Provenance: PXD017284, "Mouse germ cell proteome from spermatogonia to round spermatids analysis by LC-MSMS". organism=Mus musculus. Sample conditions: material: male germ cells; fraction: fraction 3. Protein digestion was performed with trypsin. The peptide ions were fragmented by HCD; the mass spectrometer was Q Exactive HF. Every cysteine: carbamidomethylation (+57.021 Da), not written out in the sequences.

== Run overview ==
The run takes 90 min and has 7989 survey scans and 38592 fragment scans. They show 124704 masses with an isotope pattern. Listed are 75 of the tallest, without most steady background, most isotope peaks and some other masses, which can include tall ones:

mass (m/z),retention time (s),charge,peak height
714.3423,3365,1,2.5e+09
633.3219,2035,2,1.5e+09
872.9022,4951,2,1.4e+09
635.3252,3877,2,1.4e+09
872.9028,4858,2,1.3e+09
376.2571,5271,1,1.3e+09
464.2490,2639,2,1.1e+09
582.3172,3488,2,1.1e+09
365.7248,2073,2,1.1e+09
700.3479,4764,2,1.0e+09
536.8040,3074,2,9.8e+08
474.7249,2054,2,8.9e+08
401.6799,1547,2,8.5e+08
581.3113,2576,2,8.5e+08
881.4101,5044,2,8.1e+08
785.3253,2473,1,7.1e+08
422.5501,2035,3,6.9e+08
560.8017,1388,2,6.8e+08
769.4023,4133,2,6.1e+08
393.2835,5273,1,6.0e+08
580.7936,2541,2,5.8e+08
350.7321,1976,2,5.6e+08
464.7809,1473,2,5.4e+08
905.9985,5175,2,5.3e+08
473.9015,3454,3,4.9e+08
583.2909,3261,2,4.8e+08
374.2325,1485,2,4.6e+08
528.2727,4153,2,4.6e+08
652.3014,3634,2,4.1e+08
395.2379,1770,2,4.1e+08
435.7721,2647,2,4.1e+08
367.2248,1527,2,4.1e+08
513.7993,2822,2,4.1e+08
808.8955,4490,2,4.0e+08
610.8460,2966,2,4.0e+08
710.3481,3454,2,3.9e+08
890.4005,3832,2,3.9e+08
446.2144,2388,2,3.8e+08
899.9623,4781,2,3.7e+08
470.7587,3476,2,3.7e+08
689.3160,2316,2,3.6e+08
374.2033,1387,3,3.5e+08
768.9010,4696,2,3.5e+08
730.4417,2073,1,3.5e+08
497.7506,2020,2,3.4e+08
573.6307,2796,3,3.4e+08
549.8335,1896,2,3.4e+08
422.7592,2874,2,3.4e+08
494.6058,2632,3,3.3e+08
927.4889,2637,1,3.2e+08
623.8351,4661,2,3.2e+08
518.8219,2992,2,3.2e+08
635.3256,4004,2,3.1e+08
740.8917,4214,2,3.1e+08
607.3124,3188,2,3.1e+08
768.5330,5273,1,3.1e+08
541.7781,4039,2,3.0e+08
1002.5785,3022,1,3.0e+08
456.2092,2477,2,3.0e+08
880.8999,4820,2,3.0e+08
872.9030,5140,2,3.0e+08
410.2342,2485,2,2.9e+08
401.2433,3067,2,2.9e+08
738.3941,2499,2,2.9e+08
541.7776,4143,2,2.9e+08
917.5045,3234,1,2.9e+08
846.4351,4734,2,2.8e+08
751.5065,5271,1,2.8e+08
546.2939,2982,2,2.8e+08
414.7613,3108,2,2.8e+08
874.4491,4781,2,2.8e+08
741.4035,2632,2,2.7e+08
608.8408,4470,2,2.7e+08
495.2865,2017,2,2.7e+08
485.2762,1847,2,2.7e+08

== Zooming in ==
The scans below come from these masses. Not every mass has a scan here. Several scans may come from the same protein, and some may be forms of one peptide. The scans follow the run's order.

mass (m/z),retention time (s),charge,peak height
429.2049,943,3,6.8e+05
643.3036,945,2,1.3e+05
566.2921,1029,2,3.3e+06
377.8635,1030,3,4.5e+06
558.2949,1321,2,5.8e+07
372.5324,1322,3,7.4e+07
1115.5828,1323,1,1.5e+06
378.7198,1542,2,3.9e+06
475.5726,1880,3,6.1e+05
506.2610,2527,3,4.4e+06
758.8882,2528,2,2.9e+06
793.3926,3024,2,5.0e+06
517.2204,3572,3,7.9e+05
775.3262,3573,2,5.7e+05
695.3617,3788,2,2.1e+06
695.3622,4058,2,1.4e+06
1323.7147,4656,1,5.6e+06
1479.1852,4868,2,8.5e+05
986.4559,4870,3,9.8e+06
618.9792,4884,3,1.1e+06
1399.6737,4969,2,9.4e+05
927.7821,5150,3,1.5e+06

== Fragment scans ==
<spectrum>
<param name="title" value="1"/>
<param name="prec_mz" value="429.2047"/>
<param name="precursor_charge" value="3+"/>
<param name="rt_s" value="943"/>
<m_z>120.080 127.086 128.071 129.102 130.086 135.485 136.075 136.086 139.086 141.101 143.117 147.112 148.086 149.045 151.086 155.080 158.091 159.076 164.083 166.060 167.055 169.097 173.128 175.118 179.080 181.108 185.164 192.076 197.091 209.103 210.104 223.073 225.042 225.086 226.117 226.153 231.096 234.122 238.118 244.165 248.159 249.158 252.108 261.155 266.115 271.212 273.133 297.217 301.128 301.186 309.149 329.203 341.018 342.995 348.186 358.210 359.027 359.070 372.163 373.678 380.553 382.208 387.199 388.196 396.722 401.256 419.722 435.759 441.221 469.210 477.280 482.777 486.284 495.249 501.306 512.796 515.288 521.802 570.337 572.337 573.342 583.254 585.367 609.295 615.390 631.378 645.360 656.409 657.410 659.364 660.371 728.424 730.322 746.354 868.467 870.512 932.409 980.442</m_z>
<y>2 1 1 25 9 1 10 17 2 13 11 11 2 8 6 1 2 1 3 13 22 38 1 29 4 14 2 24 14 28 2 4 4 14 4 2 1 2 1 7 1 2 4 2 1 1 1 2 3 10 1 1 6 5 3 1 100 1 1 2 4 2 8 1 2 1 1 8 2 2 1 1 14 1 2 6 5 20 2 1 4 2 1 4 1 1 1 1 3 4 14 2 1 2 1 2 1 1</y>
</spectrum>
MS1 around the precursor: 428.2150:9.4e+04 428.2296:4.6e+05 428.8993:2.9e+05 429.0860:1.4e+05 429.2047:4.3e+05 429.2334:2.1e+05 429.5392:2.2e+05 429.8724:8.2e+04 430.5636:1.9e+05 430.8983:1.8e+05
First choice: AHPAYHNFSNK
Est. probability: 90%
Fragment assignments: 147.11 = y1, 261.16 = y2, 348.19 = y3, 495.25 = y4, 609.30 = y5, 746.35 = y6, 373.68 = y6^2, 980.44 = y8, 209.10 = b2, 129.10 = y1-18, 130.09 = y1-17, 181.11 = a2, 120.08 = immonium F, 136.08 = immonium Y, 210.10 = b2 M+1

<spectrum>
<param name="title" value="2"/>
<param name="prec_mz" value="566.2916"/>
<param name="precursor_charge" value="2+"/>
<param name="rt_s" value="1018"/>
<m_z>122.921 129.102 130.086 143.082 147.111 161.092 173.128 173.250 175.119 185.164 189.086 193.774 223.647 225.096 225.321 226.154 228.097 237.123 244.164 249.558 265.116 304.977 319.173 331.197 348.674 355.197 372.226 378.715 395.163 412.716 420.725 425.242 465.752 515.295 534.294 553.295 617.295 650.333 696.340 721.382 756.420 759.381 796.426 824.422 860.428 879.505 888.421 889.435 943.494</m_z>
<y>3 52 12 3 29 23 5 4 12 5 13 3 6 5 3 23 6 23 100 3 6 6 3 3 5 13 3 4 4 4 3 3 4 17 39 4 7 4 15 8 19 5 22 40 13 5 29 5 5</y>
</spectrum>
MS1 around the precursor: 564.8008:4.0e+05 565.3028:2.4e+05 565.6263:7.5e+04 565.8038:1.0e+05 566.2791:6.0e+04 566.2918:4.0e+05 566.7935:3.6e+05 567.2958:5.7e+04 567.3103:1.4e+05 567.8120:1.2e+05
First choice: TSGLRPM(+15.99)EPK
Est. probability: 99%
Fragment assignments: 147.11 = y1, 244.16 = y2, 617.30 = y5, 943.49 = y8, 189.09 = b2, 515.30 = b5, 759.38 = b7, 888.42 = b8, 129.10 = y1-18, 130.09 = y1-17, 226.15 = y2-18, 355.20 = y3-18, 553.30 = y5-64, 879.51 = y8-64, 228.10 = b3-18, 824.42 = b8-64, 161.09 = a2, 860.43 = a8, 534.29 = precursor-64^2

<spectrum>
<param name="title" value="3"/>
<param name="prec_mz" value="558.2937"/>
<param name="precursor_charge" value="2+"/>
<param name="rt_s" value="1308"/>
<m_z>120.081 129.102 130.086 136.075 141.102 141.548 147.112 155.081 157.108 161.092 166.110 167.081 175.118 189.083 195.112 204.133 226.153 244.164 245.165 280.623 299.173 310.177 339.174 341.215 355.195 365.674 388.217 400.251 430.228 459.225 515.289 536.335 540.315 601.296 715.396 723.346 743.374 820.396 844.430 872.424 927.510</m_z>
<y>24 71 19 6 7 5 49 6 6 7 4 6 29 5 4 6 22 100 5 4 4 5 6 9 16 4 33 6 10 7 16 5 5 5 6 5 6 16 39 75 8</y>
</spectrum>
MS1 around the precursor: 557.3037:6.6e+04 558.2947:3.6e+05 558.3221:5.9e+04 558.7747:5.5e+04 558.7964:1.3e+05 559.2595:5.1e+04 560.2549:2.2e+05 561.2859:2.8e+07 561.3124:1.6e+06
Relative to scan 2, the neutral mass is about 16.00 Da lighter. Shared peaks include that scan's b2, b5, y1 and y2. Shifted by that mass: scan 2's b7 to 743.37, b8 to 872.42, y5 to 601.30, y8 to 927.51.
First choice: TSGLRPMEPK
Est. probability: 99%
Fragment assignments: 147.11 = y1, 244.16 = y2, 601.30 = y5, 927.51 = y8, 189.08 = b2, 515.29 = b5, 743.37 = b7, 872.42 = b8, 129.10 = y1-18, 130.09 = y1-17, 226.15 = y2-18, 355.20 = y3-18, 161.09 = a2, 844.43 = a8

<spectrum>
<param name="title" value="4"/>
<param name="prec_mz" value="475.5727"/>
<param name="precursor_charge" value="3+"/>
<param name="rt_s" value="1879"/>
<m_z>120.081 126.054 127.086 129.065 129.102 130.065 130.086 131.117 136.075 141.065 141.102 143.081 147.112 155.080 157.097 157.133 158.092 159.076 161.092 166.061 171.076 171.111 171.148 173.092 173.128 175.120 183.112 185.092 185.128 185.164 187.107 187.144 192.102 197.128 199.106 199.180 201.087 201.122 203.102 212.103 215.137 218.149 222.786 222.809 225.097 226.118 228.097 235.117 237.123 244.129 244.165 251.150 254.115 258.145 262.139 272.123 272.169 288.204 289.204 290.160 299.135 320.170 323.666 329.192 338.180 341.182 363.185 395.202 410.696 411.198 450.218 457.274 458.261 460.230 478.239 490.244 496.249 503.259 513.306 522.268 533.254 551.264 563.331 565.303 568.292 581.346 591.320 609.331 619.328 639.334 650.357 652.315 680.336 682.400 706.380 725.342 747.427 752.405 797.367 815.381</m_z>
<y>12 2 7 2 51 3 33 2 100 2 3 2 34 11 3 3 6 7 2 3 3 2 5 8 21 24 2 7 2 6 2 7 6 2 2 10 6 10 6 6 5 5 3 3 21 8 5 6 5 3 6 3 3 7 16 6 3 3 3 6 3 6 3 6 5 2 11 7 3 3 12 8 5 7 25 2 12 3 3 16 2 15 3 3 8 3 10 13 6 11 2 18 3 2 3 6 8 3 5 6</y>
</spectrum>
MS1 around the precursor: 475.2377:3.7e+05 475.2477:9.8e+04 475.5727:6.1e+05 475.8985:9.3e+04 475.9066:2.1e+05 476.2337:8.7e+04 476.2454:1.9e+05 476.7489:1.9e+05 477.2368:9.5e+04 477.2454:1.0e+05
First choice: HSLGTLYTTSTDK as its M+1 isotope
Est. probability: 99%
Fragment assignments: 147.11 = y1, 262.14 = y2, 363.19 = y3, 450.22 = y4, 551.26 = y5, 652.32 = y6, 815.38 = y7, 225.10 = b2, 338.18 = b3, 395.20 = b4, 496.25 = b5, 609.33 = b6, 129.10 = y1-18, 130.09 = y1-17, 244.13 = y2-18, 173.09 = y3-18^2, 533.25 = y5-18, 797.37 = y7-18, 320.17 = b3-18, 478.24 = b5-18, 591.32 = b6-18, 141.07 = internal-GT-18, 159.08 = internal-GT, 171.11 = internal-LG, 173.13 = internal-SL-28, 183.11 = internal-SL-18, 185.09 = internal-TT-18, 187.14 = internal-TL-28, 197.13 = internal-TL-18, 201.12 = internal-SL, 203.10 = internal-TT, 215.14 = internal-TL, 258.15 = internal-SLG, 136.08 = immonium Y

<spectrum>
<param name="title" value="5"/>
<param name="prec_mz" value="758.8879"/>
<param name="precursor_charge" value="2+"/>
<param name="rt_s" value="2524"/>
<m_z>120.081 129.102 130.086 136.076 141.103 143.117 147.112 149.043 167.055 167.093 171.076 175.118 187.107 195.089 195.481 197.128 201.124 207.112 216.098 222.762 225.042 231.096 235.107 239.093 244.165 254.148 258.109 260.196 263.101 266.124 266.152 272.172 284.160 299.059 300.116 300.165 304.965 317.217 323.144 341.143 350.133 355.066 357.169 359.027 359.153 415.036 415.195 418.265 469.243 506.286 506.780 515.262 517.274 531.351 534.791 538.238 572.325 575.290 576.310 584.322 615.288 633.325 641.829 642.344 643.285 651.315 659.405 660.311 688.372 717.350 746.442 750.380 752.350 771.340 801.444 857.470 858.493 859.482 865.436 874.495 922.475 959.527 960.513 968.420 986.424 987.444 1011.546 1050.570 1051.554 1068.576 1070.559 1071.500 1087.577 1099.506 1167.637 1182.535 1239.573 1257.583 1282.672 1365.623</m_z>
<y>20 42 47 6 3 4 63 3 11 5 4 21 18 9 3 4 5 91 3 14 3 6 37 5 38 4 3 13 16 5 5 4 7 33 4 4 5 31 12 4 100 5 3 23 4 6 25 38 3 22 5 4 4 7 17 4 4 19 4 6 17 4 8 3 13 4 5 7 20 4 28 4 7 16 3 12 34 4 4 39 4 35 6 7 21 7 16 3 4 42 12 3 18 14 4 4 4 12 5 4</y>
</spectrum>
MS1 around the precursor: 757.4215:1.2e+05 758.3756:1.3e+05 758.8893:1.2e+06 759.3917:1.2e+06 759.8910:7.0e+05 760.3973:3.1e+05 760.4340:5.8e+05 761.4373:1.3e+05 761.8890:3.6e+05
First choice: SFDVGHQSQITGIK
Est. probability: 99%
Fragment assignments: 147.11 = y1, 260.20 = y2, 317.22 = y3, 418.27 = y4, 531.35 = y5, 659.41 = y6, 746.44 = y7, 874.50 = y8, 1011.55 = y9, 506.29 = y9^2, 1068.58 = y10, 534.79 = y10^2, 1167.64 = y11, 584.32 = y11^2, 1282.67 = y12, 641.83 = y12^2, 235.11 = b2, 350.13 = b3, 643.29 = b6, 771.34 = b7, 986.42 = b9, 1099.51 = b10, 1257.58 = b12, 129.10 = y1-18, 130.09 = y1-17, 857.47 = y8-17, 1050.57 = y10-18, 1051.55 = y10-17, 633.33 = y12-17^2, 968.42 = b9-18, 1182.54 = b11-18, 1239.57 = b12-18, 207.11 = a2, 615.29 = a6, 750.38 = precursor-17^2, 167.09 = internal-GH-28, 195.09 = internal-GH, 216.10 = internal-QS, 263.10 = internal-FD, 266.12 = internal-HQ, 323.14 = internal-GHQ, 120.08 = immonium F
Likely co-fragmented peptide: LSTEQTGLLNTGGAR (2+), giving 175.12 = y1, 201.12 = b2, 575.29 = y6, 688.37 = y7, 959.53 = y10, 1087.58 = y11

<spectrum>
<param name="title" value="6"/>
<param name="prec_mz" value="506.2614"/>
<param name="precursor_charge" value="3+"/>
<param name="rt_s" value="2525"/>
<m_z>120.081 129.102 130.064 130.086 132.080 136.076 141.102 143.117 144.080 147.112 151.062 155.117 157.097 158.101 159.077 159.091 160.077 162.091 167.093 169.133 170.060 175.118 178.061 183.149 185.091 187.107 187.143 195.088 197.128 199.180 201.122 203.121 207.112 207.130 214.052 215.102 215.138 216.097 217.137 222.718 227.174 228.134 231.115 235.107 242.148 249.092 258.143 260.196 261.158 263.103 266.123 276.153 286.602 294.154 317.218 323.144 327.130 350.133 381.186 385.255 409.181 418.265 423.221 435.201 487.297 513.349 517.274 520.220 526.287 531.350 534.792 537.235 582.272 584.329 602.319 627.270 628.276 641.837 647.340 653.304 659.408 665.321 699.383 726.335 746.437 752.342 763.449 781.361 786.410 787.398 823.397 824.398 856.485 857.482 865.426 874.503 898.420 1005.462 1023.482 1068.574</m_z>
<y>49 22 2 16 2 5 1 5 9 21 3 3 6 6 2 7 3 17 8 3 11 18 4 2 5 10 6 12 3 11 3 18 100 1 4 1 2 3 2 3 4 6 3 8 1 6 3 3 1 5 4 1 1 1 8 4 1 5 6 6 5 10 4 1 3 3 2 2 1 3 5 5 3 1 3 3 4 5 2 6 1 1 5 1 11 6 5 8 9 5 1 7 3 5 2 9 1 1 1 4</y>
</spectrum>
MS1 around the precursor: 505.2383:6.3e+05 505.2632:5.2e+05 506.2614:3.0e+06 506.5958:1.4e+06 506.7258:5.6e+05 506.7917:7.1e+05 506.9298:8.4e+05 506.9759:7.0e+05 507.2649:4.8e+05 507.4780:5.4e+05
The same neutral mass as scan 5, at another charge and at about the same time. The peaks in common include that scan's y5, y6, y7, y8, y10, y10^2, y11^2 and y12^2.
First choice: SFDVGHQSQITGIK
Est. probability: 99%
Fragment assignments: 147.11 = y1, 260.20 = y2, 317.22 = y3, 418.27 = y4, 531.35 = y5, 659.41 = y6, 746.44 = y7, 874.50 = y8, 1068.57 = y10, 534.79 = y10^2, 584.33 = y11^2, 641.84 = y12^2, 235.11 = b2, 350.13 = b3, 129.10 = y1-18, 130.09 = y1-17, 201.12 = y4-17^2, 856.49 = y8-18, 857.48 = y8-17, 207.11 = a2, 157.10 = internal-VG, 159.08 = internal-TG, 167.09 = internal-GH-28, 187.11 = internal-DV-28, 187.14 = internal-IT-28, 195.09 = internal-GH, 197.13 = internal-IT-18, 215.10 = internal-DV, 215.14 = internal-IT, 216.10 = internal-QS, 242.15 = internal-QI, 263.10 = internal-FD, 266.12 = internal-HQ, 294.15 = internal-VGH, 323.14 = internal-GHQ, 409.18 = internal-DVGH, 120.08 = immonium F

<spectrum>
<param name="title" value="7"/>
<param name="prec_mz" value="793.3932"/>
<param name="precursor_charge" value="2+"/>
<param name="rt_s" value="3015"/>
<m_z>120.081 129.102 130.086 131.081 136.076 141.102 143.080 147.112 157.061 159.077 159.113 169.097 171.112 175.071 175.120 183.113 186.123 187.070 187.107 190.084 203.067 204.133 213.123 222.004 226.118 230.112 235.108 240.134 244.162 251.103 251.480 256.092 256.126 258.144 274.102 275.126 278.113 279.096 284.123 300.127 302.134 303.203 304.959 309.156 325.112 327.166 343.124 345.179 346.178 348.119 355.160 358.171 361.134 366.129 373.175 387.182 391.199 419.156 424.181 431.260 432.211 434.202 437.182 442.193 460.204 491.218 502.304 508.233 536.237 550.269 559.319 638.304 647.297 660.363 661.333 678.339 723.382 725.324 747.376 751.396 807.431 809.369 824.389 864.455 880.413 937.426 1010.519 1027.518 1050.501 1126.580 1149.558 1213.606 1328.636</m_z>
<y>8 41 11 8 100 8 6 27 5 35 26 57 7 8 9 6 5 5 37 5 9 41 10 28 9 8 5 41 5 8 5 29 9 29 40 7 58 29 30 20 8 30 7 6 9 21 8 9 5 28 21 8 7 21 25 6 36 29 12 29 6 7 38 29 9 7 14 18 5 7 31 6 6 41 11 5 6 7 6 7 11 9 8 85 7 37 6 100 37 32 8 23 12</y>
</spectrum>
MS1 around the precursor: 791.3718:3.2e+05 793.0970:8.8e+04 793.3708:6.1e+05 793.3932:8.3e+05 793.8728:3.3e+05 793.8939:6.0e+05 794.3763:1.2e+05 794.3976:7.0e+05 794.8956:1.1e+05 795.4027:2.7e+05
First choice: VSAN(+0.98)SVYGFTGAQVGK
Est. probability: 99%
Fragment assignments: 147.11 = y1, 204.13 = y2, 303.20 = y3, 431.26 = y4, 502.30 = y5, 559.32 = y6, 660.36 = y7, 807.43 = y8, 864.46 = y9, 1027.52 = y10, 1126.58 = y11, 1213.61 = y12, 1328.64 = y13, 187.11 = b2, 258.14 = b3, 373.18 = b4, 460.20 = b5, 129.10 = y1-18, 130.09 = y1-17, 186.12 = y2-18, 169.10 = b2-18, 240.13 = b3-18, 355.16 = b4-18, 442.19 = b5-18, 159.11 = a2, 131.08 = internal-SA-28, 159.08 = internal-SA, 175.07 = internal-N(+0.98)S-28, 187.07 = internal-AN(+0.98), 203.07 = internal-N(+0.98)S, 230.11 = internal-TGA, 256.09 = internal-SAN(+0.98)-18, 274.10 = internal-SAN(+0.98), 284.12 = internal-N(+0.98)SV-18, 302.13 = internal-N(+0.98)SV, 358.17 = internal-TGAQ, 361.13 = internal-SAN(+0.98)S, 120.08 = immonium F, 136.08 = immonium Y

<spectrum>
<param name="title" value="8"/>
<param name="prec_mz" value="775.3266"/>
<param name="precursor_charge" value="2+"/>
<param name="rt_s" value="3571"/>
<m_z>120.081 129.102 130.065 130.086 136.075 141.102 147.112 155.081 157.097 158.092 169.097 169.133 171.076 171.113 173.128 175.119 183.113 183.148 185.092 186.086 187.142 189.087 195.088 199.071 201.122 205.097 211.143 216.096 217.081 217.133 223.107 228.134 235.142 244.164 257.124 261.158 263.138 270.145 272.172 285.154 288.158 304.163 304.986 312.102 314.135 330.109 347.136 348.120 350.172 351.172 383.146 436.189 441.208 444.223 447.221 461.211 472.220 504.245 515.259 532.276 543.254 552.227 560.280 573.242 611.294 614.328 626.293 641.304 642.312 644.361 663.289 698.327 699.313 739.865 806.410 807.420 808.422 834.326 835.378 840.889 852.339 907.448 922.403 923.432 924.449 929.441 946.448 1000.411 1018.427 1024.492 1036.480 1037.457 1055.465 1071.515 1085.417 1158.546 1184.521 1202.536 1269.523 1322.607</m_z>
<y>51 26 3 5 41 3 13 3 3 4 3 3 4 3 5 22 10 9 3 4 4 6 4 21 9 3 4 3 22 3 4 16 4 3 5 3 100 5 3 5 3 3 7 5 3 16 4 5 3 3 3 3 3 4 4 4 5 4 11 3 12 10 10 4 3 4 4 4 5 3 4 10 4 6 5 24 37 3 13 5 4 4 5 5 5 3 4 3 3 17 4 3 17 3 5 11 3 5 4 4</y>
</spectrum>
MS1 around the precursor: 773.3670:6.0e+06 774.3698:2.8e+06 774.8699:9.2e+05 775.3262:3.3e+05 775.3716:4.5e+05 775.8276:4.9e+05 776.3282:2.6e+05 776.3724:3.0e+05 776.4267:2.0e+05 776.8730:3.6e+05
First choice: ESMFGYHGHGPSPF
Est. probability: 99%
Fragment assignments: 263.14 = y2, 350.17 = y3, 447.22 = y4, 504.25 = y5, 641.30 = y6, 698.33 = y7, 835.38 = y8, 1055.47 = y10, 1202.54 = y11, 217.08 = b2, 348.12 = b3, 852.34 = b7, 552.23 = b10^2, 1037.46 = y10-18, 1184.52 = y11-18, 199.07 = b2-18, 330.11 = b3-18, 834.33 = b7-18, 1085.42 = b10-18, 1269.52 = b12-18, 189.09 = a2, 155.08 = internal-GP, 157.10 = internal-PS-28, 185.09 = internal-PS, 195.09 = internal-HG, 205.10 = internal-FG, 120.08 = immonium F, 136.08 = immonium Y

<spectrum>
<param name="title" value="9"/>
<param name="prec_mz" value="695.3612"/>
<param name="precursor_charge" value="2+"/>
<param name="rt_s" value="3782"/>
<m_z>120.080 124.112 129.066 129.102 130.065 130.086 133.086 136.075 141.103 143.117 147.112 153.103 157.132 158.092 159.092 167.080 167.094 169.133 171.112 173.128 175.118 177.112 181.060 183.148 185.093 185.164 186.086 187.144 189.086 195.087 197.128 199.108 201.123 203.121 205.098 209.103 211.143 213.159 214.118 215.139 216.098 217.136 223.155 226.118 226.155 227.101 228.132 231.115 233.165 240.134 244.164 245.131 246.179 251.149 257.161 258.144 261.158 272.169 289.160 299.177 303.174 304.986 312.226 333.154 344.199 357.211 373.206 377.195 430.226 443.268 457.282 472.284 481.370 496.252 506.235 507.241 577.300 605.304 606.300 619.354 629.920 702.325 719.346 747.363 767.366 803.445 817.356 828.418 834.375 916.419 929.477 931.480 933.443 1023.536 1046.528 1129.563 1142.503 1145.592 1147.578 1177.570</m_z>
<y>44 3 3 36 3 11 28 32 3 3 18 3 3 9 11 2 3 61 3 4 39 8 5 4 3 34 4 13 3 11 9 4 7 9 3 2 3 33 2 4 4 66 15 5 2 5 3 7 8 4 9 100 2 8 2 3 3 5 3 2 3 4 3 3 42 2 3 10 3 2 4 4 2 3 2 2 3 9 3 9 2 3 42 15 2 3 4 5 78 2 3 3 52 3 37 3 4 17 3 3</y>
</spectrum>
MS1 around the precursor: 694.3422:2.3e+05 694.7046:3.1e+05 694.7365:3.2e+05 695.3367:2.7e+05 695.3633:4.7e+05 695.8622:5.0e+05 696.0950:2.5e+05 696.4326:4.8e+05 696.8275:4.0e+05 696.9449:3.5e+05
First choice: LMVLVN(+0.98)NVEMAR
Est. probability: 99%
Fragment assignments: 175.12 = y1, 377.20 = y3, 506.24 = y4, 605.30 = y5, 719.35 = y6, 834.38 = y7, 933.44 = y8, 1046.53 = y9, 1145.59 = y10, 245.13 = b2, 344.20 = b3, 457.28 = b4, 158.09 = y1-17, 702.33 = y6-17, 916.42 = y8-17, 217.14 = a2, 185.16 = internal-VL-28, 203.12 = internal-MV-28, 213.16 = internal-VL, 214.12 = internal-NV, 231.12 = internal-MV, 312.23 = internal-VLV, 443.27 = internal-MVLV

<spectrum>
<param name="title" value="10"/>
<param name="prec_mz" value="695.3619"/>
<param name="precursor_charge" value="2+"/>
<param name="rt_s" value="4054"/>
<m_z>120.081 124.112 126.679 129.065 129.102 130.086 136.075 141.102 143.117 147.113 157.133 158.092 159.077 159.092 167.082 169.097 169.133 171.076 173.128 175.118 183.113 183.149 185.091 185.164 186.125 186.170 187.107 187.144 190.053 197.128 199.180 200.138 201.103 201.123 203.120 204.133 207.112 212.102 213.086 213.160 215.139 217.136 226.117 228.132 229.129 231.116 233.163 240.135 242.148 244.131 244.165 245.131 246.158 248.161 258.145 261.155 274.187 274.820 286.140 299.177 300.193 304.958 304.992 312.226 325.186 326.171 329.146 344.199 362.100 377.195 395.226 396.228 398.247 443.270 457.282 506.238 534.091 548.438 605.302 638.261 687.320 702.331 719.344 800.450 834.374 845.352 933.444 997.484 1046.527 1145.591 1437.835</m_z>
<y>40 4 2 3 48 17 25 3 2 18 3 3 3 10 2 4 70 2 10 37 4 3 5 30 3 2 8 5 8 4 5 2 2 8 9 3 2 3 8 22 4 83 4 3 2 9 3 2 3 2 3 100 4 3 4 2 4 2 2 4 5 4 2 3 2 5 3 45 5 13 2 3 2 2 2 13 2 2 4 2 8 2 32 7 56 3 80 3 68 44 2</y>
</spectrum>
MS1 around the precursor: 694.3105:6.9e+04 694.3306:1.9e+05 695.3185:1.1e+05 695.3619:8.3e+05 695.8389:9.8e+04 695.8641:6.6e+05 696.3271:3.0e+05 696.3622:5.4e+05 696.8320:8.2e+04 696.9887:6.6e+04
The same precursor as scan 9, but 5 min later. Recurring here: that scan's y3, y4, y5, y6, y7, y8, y9 and y10.
First choice: LMVLVN(+0.98)NVEMAR
Est. probability: 99%
Fragment assignments: 175.12 = y1, 246.16 = y2, 377.20 = y3, 506.24 = y4, 605.30 = y5, 719.34 = y6, 834.37 = y7, 933.44 = y8, 1046.53 = y9, 1145.59 = y10, 245.13 = b2, 344.20 = b3, 457.28 = b4, 158.09 = y1-17, 229.13 = y2-17, 217.14 = a2, 185.16 = internal-VL-28, 203.12 = internal-MV-28, 213.16 = internal-VL, 231.12 = internal-MV, 312.23 = internal-VLV, 329.15 = internal-VN(+0.98)N, 443.27 = internal-MVLV

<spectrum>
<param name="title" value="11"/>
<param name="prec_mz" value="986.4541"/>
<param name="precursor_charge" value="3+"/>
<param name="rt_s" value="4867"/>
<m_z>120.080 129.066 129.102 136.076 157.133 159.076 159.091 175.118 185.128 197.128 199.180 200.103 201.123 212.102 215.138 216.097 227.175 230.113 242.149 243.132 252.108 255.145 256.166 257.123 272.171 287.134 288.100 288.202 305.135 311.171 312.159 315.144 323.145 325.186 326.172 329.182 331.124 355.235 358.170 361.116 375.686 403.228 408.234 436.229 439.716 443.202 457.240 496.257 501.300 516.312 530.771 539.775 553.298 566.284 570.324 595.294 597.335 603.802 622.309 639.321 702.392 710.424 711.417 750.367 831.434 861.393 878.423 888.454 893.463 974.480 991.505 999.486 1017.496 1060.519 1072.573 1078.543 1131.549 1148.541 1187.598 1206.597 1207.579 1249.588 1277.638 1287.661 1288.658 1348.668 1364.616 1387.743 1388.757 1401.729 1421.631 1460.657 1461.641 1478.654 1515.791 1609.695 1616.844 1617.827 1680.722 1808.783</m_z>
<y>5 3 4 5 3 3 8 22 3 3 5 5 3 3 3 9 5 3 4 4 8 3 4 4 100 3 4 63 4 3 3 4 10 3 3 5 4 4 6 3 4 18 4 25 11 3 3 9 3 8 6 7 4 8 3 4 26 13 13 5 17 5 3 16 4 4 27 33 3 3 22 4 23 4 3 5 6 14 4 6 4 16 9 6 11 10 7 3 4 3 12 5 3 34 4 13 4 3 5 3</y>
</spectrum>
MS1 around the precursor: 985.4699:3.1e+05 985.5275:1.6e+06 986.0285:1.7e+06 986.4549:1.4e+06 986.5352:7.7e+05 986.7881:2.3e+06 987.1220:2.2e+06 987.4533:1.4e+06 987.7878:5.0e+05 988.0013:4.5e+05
First choice: HNAIWQQISAGAAMGGDTMEGEWIDLR
Est. probability: 99%
Fragment assignments: 175.12 = y1, 288.20 = y2, 403.23 = y3, 516.31 = y4, 702.39 = y5, 831.43 = y6, 888.45 = y7, 1017.50 = y8, 1148.54 = y9, 1249.59 = y10, 1364.62 = y11, 1421.63 = y12, 1478.65 = y13, 1609.70 = y14, 1680.72 = y15, 1808.78 = y17, 252.11 = b2, 323.15 = b3, 436.23 = b4, 622.31 = b5, 750.37 = b6, 375.69 = b6^2, 878.42 = b7, 439.72 = b7^2, 991.51 = b8, 496.26 = b8^2, 1078.54 = b9, 539.78 = b9^2, 1206.60 = b11, 603.80 = b11^2, 1277.64 = b12, 639.32 = b12^2, 1348.67 = b13, 999.49 = y8-18, 305.14 = b3-18, 861.39 = b7-17, 974.48 = b8-17, 1060.52 = b9-18, 530.77 = b9-18^2, 566.28 = b10-18^2, 595.29 = b11-17^2, 408.23 = a4, 129.07 = internal-AG, 157.13 = internal-AI-28, 159.08 = internal-SA, 185.13 = internal-AI, 200.10 = internal-AGA, 201.12 = internal-IS, 216.10 = internal-SAG, 242.15 = internal-QI, 257.12 = internal-QQ, 287.13 = internal-SAGA, 311.17 = internal-QIS-18, 315.14 = internal-WQ, 329.18 = internal-QIS, 331.12 = internal-GGDT, 361.12 = internal-MGGD, 443.20 = internal-WQQ, 457.24 = internal-QQIS, 159.09 = immonium W
Likely co-fragmented peptide: ILQTNITDDFVIPLDPR (2+), giving 227.18 = b2, 272.17 = y2, 355.24 = b3, 570.32 = b5, 597.34 = y5, 1287.66 = y11

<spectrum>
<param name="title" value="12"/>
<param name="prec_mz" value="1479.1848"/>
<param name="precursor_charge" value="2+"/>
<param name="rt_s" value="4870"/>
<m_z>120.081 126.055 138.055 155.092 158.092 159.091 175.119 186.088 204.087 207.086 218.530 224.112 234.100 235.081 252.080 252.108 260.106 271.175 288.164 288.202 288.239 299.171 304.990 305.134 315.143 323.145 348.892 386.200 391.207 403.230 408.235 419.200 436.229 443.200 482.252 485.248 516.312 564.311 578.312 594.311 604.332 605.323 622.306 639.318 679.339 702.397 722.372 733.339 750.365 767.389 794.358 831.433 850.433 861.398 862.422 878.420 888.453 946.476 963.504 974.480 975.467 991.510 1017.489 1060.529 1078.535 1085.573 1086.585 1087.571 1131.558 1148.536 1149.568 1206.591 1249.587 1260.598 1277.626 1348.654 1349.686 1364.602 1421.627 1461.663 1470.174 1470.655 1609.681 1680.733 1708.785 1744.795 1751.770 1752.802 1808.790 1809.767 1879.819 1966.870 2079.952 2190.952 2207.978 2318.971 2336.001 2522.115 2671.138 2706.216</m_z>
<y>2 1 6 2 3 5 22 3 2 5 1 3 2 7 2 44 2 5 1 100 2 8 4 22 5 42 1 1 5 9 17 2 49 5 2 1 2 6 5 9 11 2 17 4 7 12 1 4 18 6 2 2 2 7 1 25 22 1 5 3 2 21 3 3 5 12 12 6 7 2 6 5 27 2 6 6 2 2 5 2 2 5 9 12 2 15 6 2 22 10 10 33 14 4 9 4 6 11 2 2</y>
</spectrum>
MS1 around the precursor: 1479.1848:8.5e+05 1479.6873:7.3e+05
Same neutral mass as scan 11, in a different charge state and at about the same time. Recurring here: that scan's y8, y9, y10, y11, y12, y14, y15 and y17.
First choice: HNAIWQQISAGAAMGGDTMEGEWIDLR
Est. probability: 98%
Fragment assignments: 175.12 = y1, 288.20 = y2, 403.23 = y3, 516.31 = y4, 702.40 = y5, 831.43 = y6, 888.45 = y7, 1017.49 = y8, 1148.54 = y9, 1249.59 = y10, 1364.60 = y11, 1421.63 = y12, 1609.68 = y14, 1680.73 = y15, 1751.77 = y16, 1808.79 = y17, 1879.82 = y18, 1966.87 = y19, 2079.95 = y20, 2207.98 = y21, 2522.12 = y23, 2706.22 = y25, 252.11 = b2, 323.15 = b3, 436.23 = b4, 622.31 = b5, 750.37 = b6, 878.42 = b7, 991.51 = b8, 1078.54 = b9, 1149.57 = b10, 1206.59 = b11, 1277.63 = b12, 1348.65 = b13, 1708.79 = b17, 158.09 = y1-17, 271.18 = y2-17, 386.20 = y3-17, 2190.95 = y21-17, 234.10 = b2-18, 235.08 = b2-17, 305.13 = b3-18, 419.20 = b4-17, 733.34 = b6-17, 861.40 = b7-17, 974.48 = b8-17, 1060.53 = b9-18, 1131.56 = b10-18, 1260.60 = b12-17, 224.11 = a2, 408.24 = a4, 594.31 = a5, 722.37 = a6, 850.43 = a7, 1470.17 = precursor-18^2, 1470.66 = precursor-17^2, 186.09 = internal-NA, 260.11 = internal-AMG, 299.17 = internal-NAI, 315.14 = internal-WQ, 443.20 = internal-WQQ, 485.25 = internal-NAIW, 159.09 = immonium W

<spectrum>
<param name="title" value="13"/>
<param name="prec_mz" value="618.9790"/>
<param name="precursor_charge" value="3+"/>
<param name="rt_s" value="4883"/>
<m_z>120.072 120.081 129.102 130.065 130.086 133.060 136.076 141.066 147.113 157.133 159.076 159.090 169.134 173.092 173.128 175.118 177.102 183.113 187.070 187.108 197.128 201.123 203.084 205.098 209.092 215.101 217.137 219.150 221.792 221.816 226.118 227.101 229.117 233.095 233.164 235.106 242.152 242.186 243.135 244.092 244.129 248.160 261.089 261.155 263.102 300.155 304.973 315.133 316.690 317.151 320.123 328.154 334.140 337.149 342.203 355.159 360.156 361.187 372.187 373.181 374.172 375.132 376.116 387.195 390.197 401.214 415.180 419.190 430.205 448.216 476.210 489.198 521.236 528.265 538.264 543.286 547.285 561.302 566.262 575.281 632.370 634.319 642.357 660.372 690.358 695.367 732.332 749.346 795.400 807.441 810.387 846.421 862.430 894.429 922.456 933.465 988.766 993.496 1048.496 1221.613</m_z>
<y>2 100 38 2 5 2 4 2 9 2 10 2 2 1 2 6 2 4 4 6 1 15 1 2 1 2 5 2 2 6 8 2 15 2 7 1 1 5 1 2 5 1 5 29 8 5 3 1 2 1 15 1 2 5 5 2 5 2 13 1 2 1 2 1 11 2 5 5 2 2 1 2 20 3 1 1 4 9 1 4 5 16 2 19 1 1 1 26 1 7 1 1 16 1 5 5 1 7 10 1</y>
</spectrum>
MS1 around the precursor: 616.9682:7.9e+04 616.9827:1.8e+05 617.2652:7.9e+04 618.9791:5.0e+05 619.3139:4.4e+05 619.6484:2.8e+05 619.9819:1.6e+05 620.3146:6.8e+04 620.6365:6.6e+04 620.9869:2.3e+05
First choice: LKGFDVFN(+0.98)ALDLMENK
Est. probability: 99%
Fragment assignments: 147.11 = y1, 261.16 = y2, 390.20 = y3, 521.24 = y4, 634.32 = y5, 749.35 = y6, 862.43 = y7, 933.47 = y8, 1048.50 = y9, 242.19 = b2, 561.30 = b5, 660.37 = b6, 807.44 = b7, 922.46 = b8, 993.50 = b9, 1221.61 = b11, 129.10 = y1-18, 130.09 = y1-17, 244.13 = y2-17, 372.19 = y3-18, 543.29 = b5-18, 642.36 = b6-18, 632.37 = a6, 159.08 = internal-N(+0.98)A-28, 177.10 = internal-GF-28, 187.07 = internal-N(+0.98)A, 187.11 = internal-DV-28, 201.12 = internal-LD-28, 205.10 = internal-GF, 215.10 = internal-DV, 229.12 = internal-LD, 233.10 = internal-ME-28, 235.11 = internal-FD-28, 244.09 = internal-EN, 261.09 = internal-ME, 263.10 = internal-FD, 300.16 = internal-N(+0.98)AL, 320.12 = internal-GFD, 334.14 = internal-FN(+0.98)A, 342.20 = internal-LDL, 360.16 = internal-DLM, 374.17 = internal-LME, 375.13 = internal-MEN, 415.18 = internal-N(+0.98)ALD, 419.19 = internal-GFDV, 448.22 = internal-KGFD, 489.20 = internal-DLME, 120.08 = immonium F

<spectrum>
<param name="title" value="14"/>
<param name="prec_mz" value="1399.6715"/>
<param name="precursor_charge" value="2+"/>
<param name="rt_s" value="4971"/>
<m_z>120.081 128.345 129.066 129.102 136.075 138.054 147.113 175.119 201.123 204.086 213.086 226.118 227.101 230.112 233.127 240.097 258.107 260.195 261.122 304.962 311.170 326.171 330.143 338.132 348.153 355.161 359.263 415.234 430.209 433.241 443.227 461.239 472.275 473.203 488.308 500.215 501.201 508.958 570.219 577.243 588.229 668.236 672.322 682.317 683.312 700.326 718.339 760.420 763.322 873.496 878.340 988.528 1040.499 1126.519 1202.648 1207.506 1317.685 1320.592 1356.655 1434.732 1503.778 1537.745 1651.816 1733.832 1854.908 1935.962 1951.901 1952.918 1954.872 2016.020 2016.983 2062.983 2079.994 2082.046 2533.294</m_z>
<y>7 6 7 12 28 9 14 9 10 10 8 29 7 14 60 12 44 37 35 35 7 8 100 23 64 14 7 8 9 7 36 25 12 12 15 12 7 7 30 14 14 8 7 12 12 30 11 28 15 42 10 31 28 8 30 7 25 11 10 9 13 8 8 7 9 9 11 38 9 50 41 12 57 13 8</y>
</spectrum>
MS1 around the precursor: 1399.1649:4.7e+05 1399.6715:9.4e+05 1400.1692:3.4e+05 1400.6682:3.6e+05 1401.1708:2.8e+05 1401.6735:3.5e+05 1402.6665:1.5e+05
First choice: QEPYSLPQGFM(+15.99)WDTLDLSNAEVLK as its M+1 isotope
Est. probability: 99%
Fragment assignments: 147.11 = y1, 260.20 = y2, 359.26 = y3, 488.31 = y4, 760.42 = y7, 873.50 = y8, 988.53 = y9, 1202.65 = y11, 1317.69 = y12, 1503.78 = y13, 1854.91 = y16, 2079.99 = y18, 1040.50 = y18^2, 258.11 = b2, 355.16 = b3, 718.34 = b6, 129.10 = y1-18, 2062.98 = y18-17, 240.10 = b2-18, 338.13 = b3-17, 500.22 = b4-18, 501.20 = b4-17, 588.23 = b5-17, 700.33 = b6-18, 230.11 = a2, 330.14 = internal-PYS-18, 348.15 = internal-PYS, 430.21 = internal-PQGF, 461.24 = internal-PYSL, 577.24 = internal-PQGFM(+15.99), 763.32 = internal-PQGFM(+15.99)W, 120.08 = immonium F, 136.08 = immonium Y

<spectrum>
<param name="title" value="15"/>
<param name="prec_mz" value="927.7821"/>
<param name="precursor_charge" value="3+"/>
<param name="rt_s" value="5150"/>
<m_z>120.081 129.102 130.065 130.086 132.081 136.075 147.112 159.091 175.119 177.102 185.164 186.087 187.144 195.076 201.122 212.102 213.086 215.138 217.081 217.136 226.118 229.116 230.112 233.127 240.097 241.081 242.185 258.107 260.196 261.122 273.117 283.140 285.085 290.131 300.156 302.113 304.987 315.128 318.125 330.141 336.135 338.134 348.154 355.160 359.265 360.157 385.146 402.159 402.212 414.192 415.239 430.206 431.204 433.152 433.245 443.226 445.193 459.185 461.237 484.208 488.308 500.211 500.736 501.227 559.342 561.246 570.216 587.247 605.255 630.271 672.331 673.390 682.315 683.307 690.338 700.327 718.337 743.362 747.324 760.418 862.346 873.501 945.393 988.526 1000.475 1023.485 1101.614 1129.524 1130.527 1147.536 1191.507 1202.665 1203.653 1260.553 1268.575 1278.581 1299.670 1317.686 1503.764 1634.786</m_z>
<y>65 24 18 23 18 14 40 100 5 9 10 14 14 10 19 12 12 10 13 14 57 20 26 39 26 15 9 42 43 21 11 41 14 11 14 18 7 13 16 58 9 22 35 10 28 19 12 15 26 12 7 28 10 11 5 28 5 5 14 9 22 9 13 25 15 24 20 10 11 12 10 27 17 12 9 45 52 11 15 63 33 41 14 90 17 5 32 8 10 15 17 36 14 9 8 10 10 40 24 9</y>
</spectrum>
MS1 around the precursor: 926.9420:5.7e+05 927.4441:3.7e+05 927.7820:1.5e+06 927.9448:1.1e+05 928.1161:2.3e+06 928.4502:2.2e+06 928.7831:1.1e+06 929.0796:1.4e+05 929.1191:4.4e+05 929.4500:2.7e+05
First choice: QEPYSLPQGFMWDTLDLSNAEVLK
Est. probability: 99%
Fragment assignments: 147.11 = y1, 260.20 = y2, 359.27 = y3, 488.31 = y4, 559.34 = y5, 673.39 = y6, 760.42 = y7, 873.50 = y8, 988.53 = y9, 1101.61 = y10, 1202.67 = y11, 1317.69 = y12, 1503.76 = y13, 1634.79 = y14, 258.11 = b2, 355.16 = b3, 605.26 = b5, 718.34 = b6, 1000.48 = b9, 1147.54 = b10, 1278.58 = b11, 129.10 = y1-18, 130.09 = y1-17, 242.19 = y2-18, 1299.67 = y12-18, 240.10 = b2-18, 241.08 = b2-17, 338.13 = b3-17, 500.21 = b4-18, 587.25 = b5-18, 700.33 = b6-18, 1129.52 = b10-18, 1260.55 = b11-18, 230.11 = a2, 186.09 = internal-QG, 187.14 = internal-TL-28, 201.12 = internal-SL, 215.14 = internal-TL, 217.08 = internal-DT, 226.12 = internal-PQ, 229.12 = internal-LD, 233.13 = internal-PY-28, 261.12 = internal-PY, 273.12 = internal-SNA, 283.14 = internal-PQG, 290.13 = internal-MW-28, 300.16 = internal-AEV, 302.11 = internal-WD, 315.13 = internal-NAE, 318.13 = internal-MW, 330.14 = internal-PYS-18, 336.14 = internal-GFM, 348.15 = internal-PYS, 402.16 = internal-SNAE, 430.21 = internal-PQGF, 433.15 = internal-MWD, 445.19 = internal-DTLD, 461.24 = internal-PYSL, 561.25 = internal-PQGFM, 747.32 = internal-PQGFMW, 120.08 = immonium F, 136.08 = immonium Y, 159.09 = immonium W, 1130.53 = b10-18 M+1

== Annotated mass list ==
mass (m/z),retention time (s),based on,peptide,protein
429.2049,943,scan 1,AHPAYHNFSNK,Cog2
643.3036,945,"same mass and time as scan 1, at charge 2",AHPAYHNFSNK,Cog2
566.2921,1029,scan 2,TSGLRPM(+15.99)EPK,Nmt2
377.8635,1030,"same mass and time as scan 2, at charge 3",TSGLRPM(+15.99)EPK,Nmt2
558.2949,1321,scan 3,TSGLRPMEPK,Nmt2
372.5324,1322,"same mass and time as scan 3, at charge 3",TSGLRPMEPK,Nmt2
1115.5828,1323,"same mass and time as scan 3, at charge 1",TSGLRPMEPK,Nmt2
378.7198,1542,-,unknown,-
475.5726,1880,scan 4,HSLGTLYTTSTDK as its M+1 isotope,Fbxw9
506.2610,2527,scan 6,SFDVGHQSQITGIK,Fbxw9
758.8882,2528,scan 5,SFDVGHQSQITGIK,Fbxw9
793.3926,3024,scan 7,VSAN(+0.98)SVYGFTGAQVGK,Pold1
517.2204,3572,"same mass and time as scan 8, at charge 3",ESMFGYHGHGPSPF,Pold1
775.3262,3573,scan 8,ESMFGYHGHGPSPF,Pold1
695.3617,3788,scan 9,LMVLVN(+0.98)NVEMAR,Pold1
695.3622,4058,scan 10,LMVLVN(+0.98)NVEMAR,Pold1
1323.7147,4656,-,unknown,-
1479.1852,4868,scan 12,HNAIWQQISAGAAMGGDTMEGEWIDLR,Nmt2
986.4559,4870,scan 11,HNAIWQQISAGAAMGGDTMEGEWIDLR,Nmt2
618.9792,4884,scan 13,LKGFDVFN(+0.98)ALDLMENK,Nmt2
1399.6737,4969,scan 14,QEPYSLPQGFM(+15.99)WDTLDLSNAEVLK as its M+1 isotope,Nmt2
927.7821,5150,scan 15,QEPYSLPQGFMWDTLDLSNAEVLK,Nmt2

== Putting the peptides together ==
- Scans 2, 3, 11, 12, 13, 14 and 15: 4 peptides of Glycylpeptide N-tetradecanoyltransferase 2 (Nmt2, O70311). These scans cover residues 83-109, 180-203, 368-377 and 477-492 of its 529 residues.
- Scans 4, 5 and 6: 2 peptides of F-box/WD repeat-containing protein 9 (Fbxw9, F8VPX2). These scans cover residues 383-409 of its 458 residues.
- Scans 7, 8, 9 and 10: 3 peptides of DNA polymerase delta catalytic subunit (Pold1, P52431). These scans cover residues 194-207, 524-535 and 693-708 of its 1105 residues.